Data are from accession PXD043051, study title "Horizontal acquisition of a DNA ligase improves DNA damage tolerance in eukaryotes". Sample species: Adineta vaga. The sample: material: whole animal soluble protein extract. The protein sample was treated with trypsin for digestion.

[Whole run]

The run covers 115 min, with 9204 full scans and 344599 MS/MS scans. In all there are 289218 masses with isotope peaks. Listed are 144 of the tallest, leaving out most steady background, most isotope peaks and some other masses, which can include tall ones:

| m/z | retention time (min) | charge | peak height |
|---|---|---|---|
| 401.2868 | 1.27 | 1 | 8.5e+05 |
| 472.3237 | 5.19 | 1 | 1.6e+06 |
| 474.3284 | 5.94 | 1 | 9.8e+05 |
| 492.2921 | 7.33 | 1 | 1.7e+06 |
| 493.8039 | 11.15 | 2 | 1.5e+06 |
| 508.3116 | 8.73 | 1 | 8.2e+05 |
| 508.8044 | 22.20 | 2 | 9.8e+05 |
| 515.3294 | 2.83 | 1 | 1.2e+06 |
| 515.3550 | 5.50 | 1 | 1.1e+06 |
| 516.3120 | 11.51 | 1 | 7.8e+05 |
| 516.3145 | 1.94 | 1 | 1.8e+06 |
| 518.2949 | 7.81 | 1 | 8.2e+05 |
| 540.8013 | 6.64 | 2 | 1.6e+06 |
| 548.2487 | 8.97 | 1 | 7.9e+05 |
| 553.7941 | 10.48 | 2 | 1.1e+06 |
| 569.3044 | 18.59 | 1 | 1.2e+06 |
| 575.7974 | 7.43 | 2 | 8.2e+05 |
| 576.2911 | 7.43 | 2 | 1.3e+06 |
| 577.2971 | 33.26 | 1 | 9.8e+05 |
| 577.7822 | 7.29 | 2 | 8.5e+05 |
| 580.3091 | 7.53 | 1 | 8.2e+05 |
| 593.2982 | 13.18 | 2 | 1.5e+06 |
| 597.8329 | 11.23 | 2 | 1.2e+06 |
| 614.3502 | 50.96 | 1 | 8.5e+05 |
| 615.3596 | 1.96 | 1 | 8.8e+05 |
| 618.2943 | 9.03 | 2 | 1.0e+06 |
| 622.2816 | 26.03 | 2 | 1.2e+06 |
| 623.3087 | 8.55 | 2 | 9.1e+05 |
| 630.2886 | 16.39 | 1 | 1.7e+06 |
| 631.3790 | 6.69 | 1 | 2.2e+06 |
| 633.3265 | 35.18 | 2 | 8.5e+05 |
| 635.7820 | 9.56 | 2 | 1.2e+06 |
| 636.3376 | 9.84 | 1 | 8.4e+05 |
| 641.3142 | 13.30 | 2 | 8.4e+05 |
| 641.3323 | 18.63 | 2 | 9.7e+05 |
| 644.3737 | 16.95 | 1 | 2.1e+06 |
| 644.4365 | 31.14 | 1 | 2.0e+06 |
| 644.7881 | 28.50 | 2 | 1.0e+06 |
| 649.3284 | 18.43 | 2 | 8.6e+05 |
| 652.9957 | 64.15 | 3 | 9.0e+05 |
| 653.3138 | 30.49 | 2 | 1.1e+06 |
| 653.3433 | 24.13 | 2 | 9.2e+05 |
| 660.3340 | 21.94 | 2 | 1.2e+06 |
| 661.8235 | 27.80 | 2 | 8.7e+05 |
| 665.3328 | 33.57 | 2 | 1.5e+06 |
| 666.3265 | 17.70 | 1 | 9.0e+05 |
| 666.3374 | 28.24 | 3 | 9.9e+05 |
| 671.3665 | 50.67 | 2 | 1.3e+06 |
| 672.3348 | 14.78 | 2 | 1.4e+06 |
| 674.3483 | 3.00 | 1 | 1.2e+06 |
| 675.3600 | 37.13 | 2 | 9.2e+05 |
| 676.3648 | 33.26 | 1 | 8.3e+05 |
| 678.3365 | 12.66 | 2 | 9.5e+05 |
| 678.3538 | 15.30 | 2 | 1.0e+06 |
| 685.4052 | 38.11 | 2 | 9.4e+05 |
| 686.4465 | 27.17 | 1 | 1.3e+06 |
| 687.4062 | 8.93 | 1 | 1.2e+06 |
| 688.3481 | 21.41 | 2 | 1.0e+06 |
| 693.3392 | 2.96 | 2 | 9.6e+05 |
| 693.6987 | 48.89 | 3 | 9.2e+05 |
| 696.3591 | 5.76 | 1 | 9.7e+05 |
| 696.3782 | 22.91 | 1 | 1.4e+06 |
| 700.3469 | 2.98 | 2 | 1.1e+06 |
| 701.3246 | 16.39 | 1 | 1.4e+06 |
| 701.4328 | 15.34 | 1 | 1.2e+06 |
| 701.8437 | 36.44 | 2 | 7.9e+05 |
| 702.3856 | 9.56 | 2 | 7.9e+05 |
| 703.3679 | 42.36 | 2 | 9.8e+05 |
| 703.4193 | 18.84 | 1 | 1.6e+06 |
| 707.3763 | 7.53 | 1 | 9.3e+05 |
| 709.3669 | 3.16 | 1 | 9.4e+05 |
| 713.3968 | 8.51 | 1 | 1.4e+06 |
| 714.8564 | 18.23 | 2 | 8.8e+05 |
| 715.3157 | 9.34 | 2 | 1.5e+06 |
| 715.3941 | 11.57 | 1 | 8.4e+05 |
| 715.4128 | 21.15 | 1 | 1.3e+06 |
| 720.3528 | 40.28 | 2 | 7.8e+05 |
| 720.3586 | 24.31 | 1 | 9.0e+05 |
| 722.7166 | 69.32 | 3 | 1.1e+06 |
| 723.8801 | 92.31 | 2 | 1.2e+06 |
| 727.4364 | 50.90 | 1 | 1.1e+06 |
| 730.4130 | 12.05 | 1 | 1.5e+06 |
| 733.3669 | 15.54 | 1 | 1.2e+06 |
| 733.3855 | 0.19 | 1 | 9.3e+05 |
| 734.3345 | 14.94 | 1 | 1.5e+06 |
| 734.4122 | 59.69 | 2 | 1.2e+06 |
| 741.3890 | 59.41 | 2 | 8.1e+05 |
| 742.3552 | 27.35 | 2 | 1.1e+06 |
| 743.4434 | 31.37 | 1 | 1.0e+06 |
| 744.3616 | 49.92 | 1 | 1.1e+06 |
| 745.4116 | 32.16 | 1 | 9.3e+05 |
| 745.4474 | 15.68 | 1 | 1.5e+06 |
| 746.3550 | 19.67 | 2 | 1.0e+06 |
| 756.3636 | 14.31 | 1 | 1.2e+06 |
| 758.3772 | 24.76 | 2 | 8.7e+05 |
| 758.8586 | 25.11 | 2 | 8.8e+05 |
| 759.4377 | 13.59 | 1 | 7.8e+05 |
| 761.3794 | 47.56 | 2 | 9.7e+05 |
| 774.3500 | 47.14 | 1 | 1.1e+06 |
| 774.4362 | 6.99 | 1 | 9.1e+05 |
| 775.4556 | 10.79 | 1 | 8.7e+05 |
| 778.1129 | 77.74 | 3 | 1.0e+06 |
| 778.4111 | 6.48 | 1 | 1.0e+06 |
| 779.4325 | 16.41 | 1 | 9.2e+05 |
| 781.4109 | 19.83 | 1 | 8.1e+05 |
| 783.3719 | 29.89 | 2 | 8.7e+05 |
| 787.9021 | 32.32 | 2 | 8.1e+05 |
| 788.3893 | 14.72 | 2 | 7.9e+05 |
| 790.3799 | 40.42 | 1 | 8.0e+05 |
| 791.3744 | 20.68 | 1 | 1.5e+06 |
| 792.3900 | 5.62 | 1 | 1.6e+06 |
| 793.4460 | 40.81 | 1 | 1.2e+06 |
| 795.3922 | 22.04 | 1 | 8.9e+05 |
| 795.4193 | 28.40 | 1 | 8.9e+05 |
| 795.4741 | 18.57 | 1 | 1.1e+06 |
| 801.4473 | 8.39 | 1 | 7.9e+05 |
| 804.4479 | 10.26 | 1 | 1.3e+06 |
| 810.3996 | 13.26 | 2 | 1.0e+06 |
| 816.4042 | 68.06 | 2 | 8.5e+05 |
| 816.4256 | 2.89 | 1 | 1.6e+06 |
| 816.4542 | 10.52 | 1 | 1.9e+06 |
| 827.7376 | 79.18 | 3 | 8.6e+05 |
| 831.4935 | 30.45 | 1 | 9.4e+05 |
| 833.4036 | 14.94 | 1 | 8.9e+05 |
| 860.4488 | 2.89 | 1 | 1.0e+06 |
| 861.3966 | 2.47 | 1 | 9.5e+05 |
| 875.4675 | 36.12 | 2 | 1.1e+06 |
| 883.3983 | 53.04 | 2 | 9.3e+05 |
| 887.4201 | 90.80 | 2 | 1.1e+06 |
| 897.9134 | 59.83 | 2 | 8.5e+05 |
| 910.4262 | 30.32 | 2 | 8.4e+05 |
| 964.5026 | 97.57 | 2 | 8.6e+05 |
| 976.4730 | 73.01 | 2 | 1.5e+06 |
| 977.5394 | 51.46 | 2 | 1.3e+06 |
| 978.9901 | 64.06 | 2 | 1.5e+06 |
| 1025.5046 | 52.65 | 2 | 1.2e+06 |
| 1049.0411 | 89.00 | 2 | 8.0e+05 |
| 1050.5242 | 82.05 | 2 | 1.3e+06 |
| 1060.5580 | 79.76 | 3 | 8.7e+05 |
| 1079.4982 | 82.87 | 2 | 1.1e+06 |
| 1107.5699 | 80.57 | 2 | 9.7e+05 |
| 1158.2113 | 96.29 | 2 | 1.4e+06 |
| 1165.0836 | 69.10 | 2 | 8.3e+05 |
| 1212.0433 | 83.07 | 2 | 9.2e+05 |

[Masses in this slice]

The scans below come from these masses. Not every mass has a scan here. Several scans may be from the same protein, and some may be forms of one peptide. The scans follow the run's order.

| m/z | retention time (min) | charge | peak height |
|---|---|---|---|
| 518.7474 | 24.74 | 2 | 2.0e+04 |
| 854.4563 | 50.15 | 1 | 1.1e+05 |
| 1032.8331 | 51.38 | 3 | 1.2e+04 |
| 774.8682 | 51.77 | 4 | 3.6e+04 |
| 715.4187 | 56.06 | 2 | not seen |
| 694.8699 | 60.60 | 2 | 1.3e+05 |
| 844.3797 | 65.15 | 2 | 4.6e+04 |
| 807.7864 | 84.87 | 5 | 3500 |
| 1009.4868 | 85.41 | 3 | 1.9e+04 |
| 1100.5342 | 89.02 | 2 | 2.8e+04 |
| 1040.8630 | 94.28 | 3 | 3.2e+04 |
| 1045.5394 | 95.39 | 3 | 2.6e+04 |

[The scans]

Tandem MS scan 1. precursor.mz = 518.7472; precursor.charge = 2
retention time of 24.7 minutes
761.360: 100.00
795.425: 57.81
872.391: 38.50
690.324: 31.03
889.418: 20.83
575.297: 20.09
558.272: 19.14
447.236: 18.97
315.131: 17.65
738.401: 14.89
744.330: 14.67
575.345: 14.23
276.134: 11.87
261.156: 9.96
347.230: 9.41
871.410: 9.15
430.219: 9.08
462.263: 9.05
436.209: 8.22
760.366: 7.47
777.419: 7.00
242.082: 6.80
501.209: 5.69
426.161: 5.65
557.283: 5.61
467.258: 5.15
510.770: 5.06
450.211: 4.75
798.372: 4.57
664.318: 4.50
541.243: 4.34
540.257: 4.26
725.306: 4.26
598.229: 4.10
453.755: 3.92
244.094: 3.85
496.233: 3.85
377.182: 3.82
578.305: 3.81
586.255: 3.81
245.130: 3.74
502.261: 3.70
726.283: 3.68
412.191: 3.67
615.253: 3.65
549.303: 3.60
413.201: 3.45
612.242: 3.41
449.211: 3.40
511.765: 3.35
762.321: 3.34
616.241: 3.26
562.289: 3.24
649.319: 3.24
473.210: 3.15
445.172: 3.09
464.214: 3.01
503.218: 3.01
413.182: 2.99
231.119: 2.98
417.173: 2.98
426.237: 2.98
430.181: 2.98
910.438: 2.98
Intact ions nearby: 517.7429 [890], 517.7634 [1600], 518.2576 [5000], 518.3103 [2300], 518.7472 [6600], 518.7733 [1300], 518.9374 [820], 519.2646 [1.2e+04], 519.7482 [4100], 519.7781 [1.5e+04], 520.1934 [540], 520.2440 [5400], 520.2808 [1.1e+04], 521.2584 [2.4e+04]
Putative IDs:
  FQADQWNK (prob. 0.99)
Ions assigned:
244.094 int DQ
261.156 y2
276.134 b2
315.131 int QAD
436.209 y7-H2O++
445.172 b4-NH3
447.236 y3
501.209 int ADQW
557.283 y4-H2O
558.272 y4-NH3
575.297 y4
690.324 y5
744.330 y6-NH3
761.360 y6
871.410 y7-H2O
872.391 y7-NH3
889.418 y7

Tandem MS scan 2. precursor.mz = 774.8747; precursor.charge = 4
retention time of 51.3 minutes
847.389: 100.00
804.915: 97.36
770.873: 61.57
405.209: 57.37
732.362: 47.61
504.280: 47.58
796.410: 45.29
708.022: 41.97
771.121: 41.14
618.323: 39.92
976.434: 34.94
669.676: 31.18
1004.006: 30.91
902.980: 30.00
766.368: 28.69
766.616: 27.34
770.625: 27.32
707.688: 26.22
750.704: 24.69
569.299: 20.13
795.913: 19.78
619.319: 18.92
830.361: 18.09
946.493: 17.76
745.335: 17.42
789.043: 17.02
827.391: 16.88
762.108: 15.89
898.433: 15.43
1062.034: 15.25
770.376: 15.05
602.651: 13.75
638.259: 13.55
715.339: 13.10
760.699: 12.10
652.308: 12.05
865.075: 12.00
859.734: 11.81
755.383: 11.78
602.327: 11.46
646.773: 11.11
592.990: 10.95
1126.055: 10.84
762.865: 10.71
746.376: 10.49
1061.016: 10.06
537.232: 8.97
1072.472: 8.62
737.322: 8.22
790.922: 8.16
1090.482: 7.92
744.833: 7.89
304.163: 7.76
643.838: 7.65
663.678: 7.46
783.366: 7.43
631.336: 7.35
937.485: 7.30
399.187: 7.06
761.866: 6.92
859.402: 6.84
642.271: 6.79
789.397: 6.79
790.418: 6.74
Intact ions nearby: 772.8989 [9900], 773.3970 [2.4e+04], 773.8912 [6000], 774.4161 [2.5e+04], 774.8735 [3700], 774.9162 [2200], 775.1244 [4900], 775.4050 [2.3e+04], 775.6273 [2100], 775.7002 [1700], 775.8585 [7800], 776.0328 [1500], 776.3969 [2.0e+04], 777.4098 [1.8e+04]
Putative IDs:
  NAALH[Oxidation]EIGNIVHHSVPVSDNEDNNVTER (prob. 0.60)
Ions assigned:
304.163 y2
399.187 int PVSD
405.209 y3
504.280 y4
537.232 y9-NH3++
569.299 b16+++
602.327 b17+++
618.323 y5
631.336 b18+++
638.259 y11-NH3++
642.271 int PVSDNE
646.773 y11++
652.308 b6
669.676 b19+++
707.688 b20+++
708.022 b20+++ 13C
715.339 y6-NH3
732.362 y6
744.833 y13++
746.376 b14-H2O++
750.704 b21+++
755.383 b14++
770.376 precursor-H2O++++
770.625 precursor-NH3++++
770.873 precursor-NH3++++ 13C
771.121 precursor-NH3++++ 13C2
789.043 b22+++
795.913 b15-H2O++
796.410 b15-NH3++
804.915 b15++
830.361 y7-NH3
847.389 y7
865.075 b24+++
902.980 b17++
937.485 b18-H2O++
946.493 b18++
976.434 y8
1004.006 b19++
1061.016 b20++
1072.472 y9-H2O
1090.482 y9

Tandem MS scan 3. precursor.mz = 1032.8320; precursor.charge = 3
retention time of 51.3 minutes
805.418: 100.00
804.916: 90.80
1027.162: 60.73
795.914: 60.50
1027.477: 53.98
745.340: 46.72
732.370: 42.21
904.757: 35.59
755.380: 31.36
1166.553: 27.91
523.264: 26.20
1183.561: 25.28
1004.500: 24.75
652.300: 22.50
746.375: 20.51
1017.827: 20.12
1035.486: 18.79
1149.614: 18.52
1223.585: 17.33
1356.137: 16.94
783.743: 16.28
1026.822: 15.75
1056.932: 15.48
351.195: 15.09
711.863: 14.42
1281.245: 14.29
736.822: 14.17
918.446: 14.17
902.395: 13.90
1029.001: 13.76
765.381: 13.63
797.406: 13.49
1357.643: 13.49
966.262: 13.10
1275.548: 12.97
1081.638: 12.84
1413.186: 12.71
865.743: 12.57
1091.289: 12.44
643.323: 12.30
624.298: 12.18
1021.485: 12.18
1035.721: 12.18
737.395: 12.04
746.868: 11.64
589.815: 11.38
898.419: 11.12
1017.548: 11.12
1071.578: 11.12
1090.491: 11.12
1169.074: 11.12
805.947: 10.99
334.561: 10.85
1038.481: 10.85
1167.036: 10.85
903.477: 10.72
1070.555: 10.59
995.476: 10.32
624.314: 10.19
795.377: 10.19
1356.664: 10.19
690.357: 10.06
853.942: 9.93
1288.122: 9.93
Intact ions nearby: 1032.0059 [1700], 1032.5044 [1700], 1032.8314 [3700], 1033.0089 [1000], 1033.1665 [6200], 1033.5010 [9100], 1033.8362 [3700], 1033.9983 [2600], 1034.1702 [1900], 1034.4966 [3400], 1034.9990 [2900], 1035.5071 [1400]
Putative IDs:
  NAALH[Oxidation]EIGNIVHHSVPVSDNEDNNVTER (prob. 0.25)
Ions assigned:
523.264 b5
624.314 a6
652.300 b6
711.863 b13++
732.370 y6
737.395 a7
746.375 b14-H2O++
746.868 b14-NH3++
755.380 b14++
765.381 b7
795.914 b15-H2O++
804.916 b15++
805.418 b15++ 13C
918.446 b9-H2O
995.476 b19-NH3++
1026.822 precursor-H2O+++
1027.162 precursor-NH3+++
1090.491 y9
1166.553 y21++
1288.122 b24-H2O++

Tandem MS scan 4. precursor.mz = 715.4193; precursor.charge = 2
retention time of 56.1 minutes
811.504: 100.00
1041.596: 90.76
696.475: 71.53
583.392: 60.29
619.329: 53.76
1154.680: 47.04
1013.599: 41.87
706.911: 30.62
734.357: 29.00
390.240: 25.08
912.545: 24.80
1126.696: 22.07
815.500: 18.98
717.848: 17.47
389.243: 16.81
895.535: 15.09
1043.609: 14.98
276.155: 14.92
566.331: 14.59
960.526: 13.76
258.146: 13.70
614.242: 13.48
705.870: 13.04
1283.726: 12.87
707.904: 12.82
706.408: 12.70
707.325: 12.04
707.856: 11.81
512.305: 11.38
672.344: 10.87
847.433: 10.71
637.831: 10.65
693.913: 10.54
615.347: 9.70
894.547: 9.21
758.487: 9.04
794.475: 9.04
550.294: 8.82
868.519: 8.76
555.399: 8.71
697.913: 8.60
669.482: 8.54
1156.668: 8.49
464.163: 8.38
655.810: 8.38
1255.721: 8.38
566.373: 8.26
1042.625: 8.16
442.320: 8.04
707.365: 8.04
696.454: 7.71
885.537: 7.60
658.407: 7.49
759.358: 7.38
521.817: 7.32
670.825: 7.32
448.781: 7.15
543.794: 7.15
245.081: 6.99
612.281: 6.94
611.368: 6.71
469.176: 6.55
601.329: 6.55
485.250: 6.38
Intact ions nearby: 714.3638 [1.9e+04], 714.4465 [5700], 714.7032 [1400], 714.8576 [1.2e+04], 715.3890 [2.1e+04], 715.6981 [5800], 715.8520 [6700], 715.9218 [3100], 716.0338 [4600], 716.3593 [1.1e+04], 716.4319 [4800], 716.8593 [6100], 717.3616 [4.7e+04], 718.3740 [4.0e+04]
Putative IDs:
  RLSLLIDTEIEK (prob. 0.99)
Ions assigned:
258.146 y2-H2O
276.155 y2
389.243 y3
555.399 a5
566.373 b5-NH3
583.392 b5
601.329 y5-H2O
619.329 y5
696.475 b6
706.408 precursor-H2O++
706.911 precursor-NH3++
734.357 y6
794.475 b7-NH3
811.504 b7
847.433 y7
894.547 b8-H2O
895.535 b8-NH3
912.545 b8
960.526 y8
1013.599 a9
1041.596 b9
1154.680 b10
1255.721 y11-H2O
1283.726 b11

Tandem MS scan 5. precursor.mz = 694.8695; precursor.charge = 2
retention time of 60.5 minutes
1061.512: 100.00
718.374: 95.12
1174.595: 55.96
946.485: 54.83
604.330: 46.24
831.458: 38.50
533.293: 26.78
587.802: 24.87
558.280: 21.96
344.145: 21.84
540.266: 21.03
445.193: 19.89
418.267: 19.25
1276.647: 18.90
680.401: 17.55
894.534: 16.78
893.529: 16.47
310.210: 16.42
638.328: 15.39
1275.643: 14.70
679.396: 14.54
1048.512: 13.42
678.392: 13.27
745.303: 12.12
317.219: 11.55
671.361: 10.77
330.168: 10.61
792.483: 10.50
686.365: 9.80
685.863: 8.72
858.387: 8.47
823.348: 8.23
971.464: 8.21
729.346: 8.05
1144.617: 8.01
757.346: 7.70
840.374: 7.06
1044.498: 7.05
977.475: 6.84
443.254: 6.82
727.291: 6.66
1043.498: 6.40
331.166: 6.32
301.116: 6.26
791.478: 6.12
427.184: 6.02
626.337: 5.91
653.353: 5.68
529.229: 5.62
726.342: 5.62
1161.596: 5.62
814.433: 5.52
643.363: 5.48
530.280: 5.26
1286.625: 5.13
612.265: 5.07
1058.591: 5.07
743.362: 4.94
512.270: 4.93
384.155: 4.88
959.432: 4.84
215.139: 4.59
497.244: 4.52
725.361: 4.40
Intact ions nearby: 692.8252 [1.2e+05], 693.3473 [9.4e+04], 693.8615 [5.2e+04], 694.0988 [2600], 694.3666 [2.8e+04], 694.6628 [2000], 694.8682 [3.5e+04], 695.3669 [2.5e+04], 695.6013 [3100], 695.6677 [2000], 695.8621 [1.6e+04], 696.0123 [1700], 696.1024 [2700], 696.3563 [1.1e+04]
Putative IDs:
  ITLDDLNADTIGK (prob. 0.99)
Ions assigned:
215.139 b2
301.116 int NAD
310.210 b3-H2O
317.219 y3
330.168 int TLD
344.145 int LDD
418.267 y4
443.254 b4
445.193 int TLDD
530.280 a5
533.293 y5
540.266 b5-H2O
558.280 b5
587.802 y11++
604.330 y6
638.328 y12++
643.363 a6
653.353 b6-H2O
671.361 b6
685.863 precursor-H2O++
686.365 precursor-H2O++ 13C
718.374 y7
814.433 y8-NH3
831.458 y8
946.485 y9
971.464 b9
1043.498 y10-H2O
1044.498 y10-H2O 13C
1061.512 y10
1174.595 y11
1275.643 y12
1276.647 y12 13C

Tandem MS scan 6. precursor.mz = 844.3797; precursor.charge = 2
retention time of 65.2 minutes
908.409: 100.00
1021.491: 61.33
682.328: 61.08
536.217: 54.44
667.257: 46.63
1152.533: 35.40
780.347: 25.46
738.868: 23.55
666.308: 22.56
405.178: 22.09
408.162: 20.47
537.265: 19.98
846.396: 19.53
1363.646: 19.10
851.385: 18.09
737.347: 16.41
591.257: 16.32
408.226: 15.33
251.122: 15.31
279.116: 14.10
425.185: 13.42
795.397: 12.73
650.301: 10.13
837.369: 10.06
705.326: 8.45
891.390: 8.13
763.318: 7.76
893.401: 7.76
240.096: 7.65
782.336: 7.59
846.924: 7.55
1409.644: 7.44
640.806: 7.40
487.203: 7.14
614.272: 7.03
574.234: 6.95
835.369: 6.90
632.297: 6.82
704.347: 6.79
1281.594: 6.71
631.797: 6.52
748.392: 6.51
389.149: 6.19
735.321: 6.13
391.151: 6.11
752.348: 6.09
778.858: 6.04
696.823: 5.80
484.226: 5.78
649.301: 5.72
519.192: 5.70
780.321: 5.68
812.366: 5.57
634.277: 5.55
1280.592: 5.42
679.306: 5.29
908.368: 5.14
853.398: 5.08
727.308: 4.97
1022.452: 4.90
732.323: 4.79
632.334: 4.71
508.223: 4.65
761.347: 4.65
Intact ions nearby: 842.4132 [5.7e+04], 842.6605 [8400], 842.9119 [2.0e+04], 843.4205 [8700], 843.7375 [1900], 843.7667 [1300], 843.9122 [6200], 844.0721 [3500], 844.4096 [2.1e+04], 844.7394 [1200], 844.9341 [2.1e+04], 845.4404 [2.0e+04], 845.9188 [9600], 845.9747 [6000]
Putative IDs:
  MFEQMIGNAEEFNK (prob. 0.99)
Ions assigned:
251.122 a2
279.116 b2
389.149 int EQM
405.178 int FEQ
408.162 b3
408.226 y3
508.223 a4
519.192 b4-NH3
536.217 b4
537.265 y4
631.797 y11-H2O++
632.297 y11-NH3++
640.806 y11++
666.308 y5
667.257 b5
705.326 y12++
737.347 y6
752.348 a6
763.318 b6-NH3
778.858 y13++
780.347 b6
835.369 precursor-H2O++
837.369 b7
851.385 y7
891.390 y8-NH3
908.409 y8
1021.491 y9
1022.452 b9
1152.533 y10
1280.592 y11
1281.594 y11 13C
1409.644 y12

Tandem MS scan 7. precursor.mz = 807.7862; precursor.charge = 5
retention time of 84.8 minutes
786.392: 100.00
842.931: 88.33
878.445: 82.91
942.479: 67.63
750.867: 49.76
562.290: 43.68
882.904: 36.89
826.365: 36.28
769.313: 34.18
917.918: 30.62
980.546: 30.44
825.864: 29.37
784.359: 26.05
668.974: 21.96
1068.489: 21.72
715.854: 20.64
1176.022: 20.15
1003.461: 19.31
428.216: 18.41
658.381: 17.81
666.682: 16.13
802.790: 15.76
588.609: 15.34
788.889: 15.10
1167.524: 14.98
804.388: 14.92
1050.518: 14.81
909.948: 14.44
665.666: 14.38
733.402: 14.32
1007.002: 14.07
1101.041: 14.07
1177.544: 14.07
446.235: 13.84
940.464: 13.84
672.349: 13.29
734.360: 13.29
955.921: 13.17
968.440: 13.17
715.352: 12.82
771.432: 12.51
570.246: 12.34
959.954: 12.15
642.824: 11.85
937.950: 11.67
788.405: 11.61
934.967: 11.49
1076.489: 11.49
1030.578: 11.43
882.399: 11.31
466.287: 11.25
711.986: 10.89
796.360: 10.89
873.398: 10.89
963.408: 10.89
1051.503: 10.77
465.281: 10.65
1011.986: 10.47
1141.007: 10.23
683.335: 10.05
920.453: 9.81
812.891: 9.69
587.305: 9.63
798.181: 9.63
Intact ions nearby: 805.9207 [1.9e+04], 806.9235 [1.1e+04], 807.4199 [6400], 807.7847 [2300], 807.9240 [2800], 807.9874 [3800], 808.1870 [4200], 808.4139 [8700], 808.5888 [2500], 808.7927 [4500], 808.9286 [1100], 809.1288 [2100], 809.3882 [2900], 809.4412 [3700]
Putative IDs:
  NDKPDESSDEEKYLIATSEQAIAAFHRDEWLAAER (prob. 0.90)
Ions assigned:
428.216 y10+++
446.235 y4
562.290 y14+++
570.246 b5
588.609 b15+++
715.352 y11++
715.854 y11++ 13C
734.360 y19+++
750.867 y12++
769.313 b13++
784.359 b21+++
786.392 y13++
804.388 precursor-NH3^5
825.864 b14++
826.365 b14++ 13C
842.931 y14++
873.398 b15-H2O++
878.445 y15++
882.399 b15++
917.918 b16++
942.479 y16++
968.440 b17++
1003.461 b18-NH3++
1007.002 y17++
1050.518 y18++
1076.489 b19++
1101.041 y19++
1167.524 b21-NH3++
1176.022 b21++

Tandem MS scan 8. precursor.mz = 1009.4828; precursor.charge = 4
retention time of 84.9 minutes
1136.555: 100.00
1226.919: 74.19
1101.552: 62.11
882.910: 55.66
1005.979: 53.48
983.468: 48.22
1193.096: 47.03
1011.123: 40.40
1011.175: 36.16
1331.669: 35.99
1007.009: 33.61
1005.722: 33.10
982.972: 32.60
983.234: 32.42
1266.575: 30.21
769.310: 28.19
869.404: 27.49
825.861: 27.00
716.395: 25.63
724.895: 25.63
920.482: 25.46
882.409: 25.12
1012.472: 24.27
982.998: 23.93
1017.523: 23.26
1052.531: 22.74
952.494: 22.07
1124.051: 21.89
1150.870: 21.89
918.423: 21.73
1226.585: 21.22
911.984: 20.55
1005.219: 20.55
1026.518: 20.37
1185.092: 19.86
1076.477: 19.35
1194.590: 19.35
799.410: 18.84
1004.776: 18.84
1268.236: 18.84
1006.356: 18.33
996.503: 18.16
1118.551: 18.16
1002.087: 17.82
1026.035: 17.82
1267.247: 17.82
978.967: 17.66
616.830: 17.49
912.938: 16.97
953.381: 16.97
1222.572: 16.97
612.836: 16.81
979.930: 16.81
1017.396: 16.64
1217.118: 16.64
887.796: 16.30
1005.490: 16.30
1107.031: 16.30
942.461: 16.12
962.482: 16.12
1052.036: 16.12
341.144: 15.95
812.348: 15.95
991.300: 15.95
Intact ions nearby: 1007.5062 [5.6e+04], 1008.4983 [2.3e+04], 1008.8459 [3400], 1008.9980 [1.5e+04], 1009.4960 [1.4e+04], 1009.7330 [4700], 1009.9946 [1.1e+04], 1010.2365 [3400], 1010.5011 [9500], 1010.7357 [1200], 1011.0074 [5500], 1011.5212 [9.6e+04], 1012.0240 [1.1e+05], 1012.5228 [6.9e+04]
Same neutral mass as scan 7, in a different charge state and at about the same time. The peaks in common include scan 7's b13++, b14++, b15++, b19++, y16++ and y17++.
Putative IDs:
  NDKPDESSDEEKYLIATSEQAIAAFHRDEWLAAER (prob. 0.90)
Ions assigned:
341.144 b3-NH3
769.310 b13++
825.861 b14++
869.404 b24+++
882.409 b15++
887.796 y23+++
918.423 b25+++
942.461 y16++
1005.219 precursor-NH3++++
1007.009 y17++
1076.477 b19++
1136.555 y20++
1193.096 y21++
1226.585 y32+++
1226.919 y32+++ 13C

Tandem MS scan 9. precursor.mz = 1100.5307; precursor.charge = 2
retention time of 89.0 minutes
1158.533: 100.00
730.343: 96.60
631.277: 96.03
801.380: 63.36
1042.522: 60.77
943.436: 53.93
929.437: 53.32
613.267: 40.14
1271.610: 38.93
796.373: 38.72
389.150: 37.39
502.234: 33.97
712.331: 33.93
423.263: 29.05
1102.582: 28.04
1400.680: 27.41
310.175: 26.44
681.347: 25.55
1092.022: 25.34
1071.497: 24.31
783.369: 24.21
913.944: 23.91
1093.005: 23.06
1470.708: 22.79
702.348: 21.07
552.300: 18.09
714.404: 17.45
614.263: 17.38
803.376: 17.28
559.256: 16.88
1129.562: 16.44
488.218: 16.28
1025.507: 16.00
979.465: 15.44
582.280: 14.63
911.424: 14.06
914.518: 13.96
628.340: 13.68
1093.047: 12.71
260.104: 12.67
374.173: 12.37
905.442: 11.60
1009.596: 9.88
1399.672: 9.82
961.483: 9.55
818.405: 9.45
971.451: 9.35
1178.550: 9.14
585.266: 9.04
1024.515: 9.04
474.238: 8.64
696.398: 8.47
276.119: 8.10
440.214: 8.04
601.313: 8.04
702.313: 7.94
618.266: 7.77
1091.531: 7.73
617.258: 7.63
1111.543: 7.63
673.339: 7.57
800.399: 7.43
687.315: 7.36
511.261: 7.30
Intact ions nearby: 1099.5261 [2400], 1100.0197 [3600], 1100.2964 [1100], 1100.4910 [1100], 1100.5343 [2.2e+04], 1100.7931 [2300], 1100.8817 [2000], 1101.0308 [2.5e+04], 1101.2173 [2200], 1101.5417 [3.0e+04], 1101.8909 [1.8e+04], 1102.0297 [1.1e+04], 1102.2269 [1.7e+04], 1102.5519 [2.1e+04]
Putative IDs:
  EIMQEVAQLSQFDEELYK (prob. 0.99)
Ions assigned:
310.175 y2
374.173 b3
389.150 int MQE
423.263 y3
474.238 a4
488.218 int MQEV
502.234 b4
552.300 y4
613.267 b5-H2O
631.277 b5
681.347 y5
702.348 a6
712.331 b6-H2O
730.343 b6
783.369 b7-H2O
796.373 y6
801.380 b7
905.442 y15-NH3++
911.424 b8-H2O
913.944 y15++
929.437 b8
943.436 y7
979.465 y16++
1024.515 b9-H2O
1025.507 b9-NH3
1042.522 b9
1071.497 y8
1091.531 precursor-H2O++
1092.022 precursor-NH3++
1111.543 b10-H2O
1129.562 b10
1158.533 y9
1271.610 y10
1399.672 y11
1470.708 y12

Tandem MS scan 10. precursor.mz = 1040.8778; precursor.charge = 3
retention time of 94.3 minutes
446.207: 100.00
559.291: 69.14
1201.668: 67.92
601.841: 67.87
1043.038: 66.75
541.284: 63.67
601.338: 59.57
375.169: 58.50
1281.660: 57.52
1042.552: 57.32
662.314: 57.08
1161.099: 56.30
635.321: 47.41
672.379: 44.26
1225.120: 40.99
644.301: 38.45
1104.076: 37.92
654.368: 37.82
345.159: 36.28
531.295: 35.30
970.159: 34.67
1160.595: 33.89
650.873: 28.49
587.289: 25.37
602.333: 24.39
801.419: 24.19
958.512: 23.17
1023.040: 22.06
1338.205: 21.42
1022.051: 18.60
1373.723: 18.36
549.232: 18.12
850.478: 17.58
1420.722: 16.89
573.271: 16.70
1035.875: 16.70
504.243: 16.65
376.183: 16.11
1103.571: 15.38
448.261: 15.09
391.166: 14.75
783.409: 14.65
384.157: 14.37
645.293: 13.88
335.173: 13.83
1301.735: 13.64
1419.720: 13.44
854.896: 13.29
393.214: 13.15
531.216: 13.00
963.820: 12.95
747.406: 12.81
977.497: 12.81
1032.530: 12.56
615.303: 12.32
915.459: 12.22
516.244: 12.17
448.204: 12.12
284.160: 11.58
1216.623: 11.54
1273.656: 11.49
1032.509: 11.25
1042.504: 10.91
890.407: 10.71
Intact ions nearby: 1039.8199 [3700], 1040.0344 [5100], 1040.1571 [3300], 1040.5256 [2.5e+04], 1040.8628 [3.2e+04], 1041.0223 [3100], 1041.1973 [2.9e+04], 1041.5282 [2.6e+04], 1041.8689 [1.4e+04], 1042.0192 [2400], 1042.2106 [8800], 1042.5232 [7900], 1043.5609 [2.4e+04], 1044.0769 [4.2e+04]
Putative IDs:
  TIC[Carbamidomethyl]AILENYQTDDGILVPEVLKPYMPK (prob. 0.90)
Ions assigned:
345.159 int IC[Carbamidomethyl]A
375.169 b3
446.207 b4
531.295 a5
541.284 b5-H2O
559.291 b5
601.338 y10++
601.841 y10++ 13C
635.321 y5
650.873 y11++
654.368 b6-H2O
672.379 b6
783.409 b7-H2O
801.419 b7
915.459 b8
1022.051 y18++
1103.571 y19++
1104.076 y19++ 13C
1160.595 y20++
1161.099 y20++ 13C
1201.668 y10
1216.623 y21-NH3++
1225.120 y21++
1281.660 y22++
1338.205 y23++
1373.723 b24++

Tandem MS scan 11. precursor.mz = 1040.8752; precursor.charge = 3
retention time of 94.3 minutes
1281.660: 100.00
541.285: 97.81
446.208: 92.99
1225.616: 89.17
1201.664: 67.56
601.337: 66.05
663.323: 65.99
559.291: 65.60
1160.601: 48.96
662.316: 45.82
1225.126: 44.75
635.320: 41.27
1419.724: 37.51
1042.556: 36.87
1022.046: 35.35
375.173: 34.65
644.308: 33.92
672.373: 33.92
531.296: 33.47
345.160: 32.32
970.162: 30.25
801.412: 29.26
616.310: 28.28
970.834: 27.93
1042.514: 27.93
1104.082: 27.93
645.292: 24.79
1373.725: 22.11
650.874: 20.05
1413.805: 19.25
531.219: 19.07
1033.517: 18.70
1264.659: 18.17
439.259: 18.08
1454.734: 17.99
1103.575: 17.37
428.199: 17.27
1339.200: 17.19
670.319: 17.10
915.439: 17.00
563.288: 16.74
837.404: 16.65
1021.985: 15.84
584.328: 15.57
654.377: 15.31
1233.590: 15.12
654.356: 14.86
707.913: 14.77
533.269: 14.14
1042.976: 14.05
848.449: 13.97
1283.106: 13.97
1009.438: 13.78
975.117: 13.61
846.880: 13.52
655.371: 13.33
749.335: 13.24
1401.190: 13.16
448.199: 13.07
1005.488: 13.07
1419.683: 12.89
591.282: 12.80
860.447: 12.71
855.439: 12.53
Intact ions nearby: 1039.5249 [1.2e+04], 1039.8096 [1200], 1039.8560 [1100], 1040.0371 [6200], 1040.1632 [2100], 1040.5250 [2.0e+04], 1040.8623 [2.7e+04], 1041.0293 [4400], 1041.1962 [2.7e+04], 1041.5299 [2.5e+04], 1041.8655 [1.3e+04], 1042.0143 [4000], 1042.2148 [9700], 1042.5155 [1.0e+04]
The same precursor as scan 10 and at about the same time. Recurring here: scan 10's y10, y10++, y11++, y18++, y19++, y20++, y21++ and y22++.
Putative IDs:
  TIC[Carbamidomethyl]AILENYQTDDGILVPEVLKPYMPK (prob. 0.90)
Ions assigned:
345.160 int IC[Carbamidomethyl]A
375.173 b3
428.199 b4-H2O
439.259 int LVPE
446.208 b4
531.296 a5
541.285 b5-H2O
559.291 b5
601.337 y10++
635.320 y5
650.874 y11++
654.356 b6-H2O
672.373 b6
801.412 b7
1022.046 y18++
1103.575 y19++
1104.082 y19++ 13C
1160.601 y20++
1201.664 y10
1225.126 y21++
1281.660 y22++
1373.725 b24++
1413.805 y12

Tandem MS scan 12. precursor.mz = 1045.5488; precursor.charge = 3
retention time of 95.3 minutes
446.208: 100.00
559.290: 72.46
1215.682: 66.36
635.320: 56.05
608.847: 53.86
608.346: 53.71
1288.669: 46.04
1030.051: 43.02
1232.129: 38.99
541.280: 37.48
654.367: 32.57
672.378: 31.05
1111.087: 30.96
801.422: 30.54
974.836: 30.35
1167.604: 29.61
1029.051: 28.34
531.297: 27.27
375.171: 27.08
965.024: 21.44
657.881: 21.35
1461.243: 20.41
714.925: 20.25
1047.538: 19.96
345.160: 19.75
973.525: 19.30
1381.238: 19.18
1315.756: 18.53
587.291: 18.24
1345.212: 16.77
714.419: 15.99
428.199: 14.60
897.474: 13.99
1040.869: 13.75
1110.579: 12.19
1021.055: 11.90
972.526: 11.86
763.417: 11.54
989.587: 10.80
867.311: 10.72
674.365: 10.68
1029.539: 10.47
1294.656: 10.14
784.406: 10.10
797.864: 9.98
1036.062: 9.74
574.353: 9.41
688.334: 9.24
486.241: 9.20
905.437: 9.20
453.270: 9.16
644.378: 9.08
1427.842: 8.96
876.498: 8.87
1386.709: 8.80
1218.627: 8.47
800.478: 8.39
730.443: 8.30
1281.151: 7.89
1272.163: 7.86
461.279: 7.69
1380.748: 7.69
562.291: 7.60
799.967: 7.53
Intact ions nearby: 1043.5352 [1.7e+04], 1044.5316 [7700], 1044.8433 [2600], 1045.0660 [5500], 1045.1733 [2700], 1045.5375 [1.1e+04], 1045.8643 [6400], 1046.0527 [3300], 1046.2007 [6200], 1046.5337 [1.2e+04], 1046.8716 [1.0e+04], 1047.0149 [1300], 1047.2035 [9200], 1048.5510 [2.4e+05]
Relative to scan 10, the neutral mass is about 14.01 Da heavier. Recurring here: scan 10's b3, b4, b5, b6, b7 and y5. Shifted by that mass, divided by the ion's charge: that scan's y10 to 1215.682, y10++ to 608.346, y11++ to 657.881, y18++ to 1029.051, y19++ to 1110.579.
Putative IDs:
  TIC[Carbamidomethyl]AILENYQTDDGILVPE[Methyl]VLKPYMPK (prob. 0.70)
Ions assigned:
345.160 int IC[Carbamidomethyl]A
375.171 b3
428.199 b4-H2O
446.208 b4
453.270 int LVPE[Methyl]
531.297 a5
541.280 b5-H2O
559.290 b5
608.346 y10++
608.847 y10++ 13C
635.320 y5
644.378 a6
654.367 b6-H2O
657.881 y11++
672.378 b6
714.419 y12++
714.925 y12++ 13C
763.417 y6
801.422 b7
876.498 y7
965.024 y17++
1029.051 y18++
1110.579 y19++
1111.087 y19++ 13C
1167.604 y20++
1215.682 y10
1232.129 y21++
1288.669 y22++
1345.212 y23++
1380.748 y24++
1381.238 y24++ 13C
1427.842 y12

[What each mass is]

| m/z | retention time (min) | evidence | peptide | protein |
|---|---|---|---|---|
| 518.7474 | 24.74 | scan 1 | FQADQWNK | serine--tRNA ligase (A0A814GAL6) |
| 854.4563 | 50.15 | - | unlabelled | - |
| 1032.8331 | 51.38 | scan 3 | NAALH[Oxidation]EIGNIVHHSVPVSDNEDNNVTER (only a guess) | serine--tRNA ligase (A0A814GAL6), if the peptide is right |
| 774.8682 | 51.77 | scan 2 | NAALH[Oxidation]EIGNIVHHSVPVSDNEDNNVTER (uncertain) | serine--tRNA ligase (A0A814GAL6), if the peptide is right |
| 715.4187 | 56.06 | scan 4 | RLSLLIDTEIEK | serine--tRNA ligase (A0A814GAL6) |
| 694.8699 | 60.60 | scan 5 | ITLDDLNADTIGK | serine--tRNA ligase (A0A814GAL6) |
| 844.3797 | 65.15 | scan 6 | MFEQMIGNAEEFNK | a variant or close relative of serine--tRNA ligase (A0A814GAL6) |
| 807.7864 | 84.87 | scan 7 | NDKPDESSDEEKYLIATSEQAIAAFHRDEWLAAER | a variant or close relative of serine--tRNA ligase (A0A814GAL6) |
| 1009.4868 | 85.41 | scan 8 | NDKPDESSDEEKYLIATSEQAIAAFHRDEWLAAER | a variant or close relative of serine--tRNA ligase (A0A814GAL6) |
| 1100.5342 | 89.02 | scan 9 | EIMQEVAQLSQFDEELYK | a variant or close relative of serine--tRNA ligase (A0A814GAL6) |
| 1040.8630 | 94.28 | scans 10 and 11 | TIC[Carbamidomethyl]AILENYQTDDGILVPEVLKPYMPK | a variant or close relative of serine--tRNA ligase (A0A814GAL6) |
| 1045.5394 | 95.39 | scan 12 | TIC[Carbamidomethyl]AILENYQTDDGILVPE[Methyl]VLKPYMPK (uncertain) | a variant or close relative of serine--tRNA ligase (A0A814GAL6), if the peptide is right |

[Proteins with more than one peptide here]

- Scans 1, 4, 5, 6, 7, 8, 9, 10 and 11: 7 peptides of serine--tRNA ligase (EDS130_LOCUS10257, A0A814GAL6, Adineta ricciae) or of its close relatives. Scans 2, 3 and 12 may belong here too.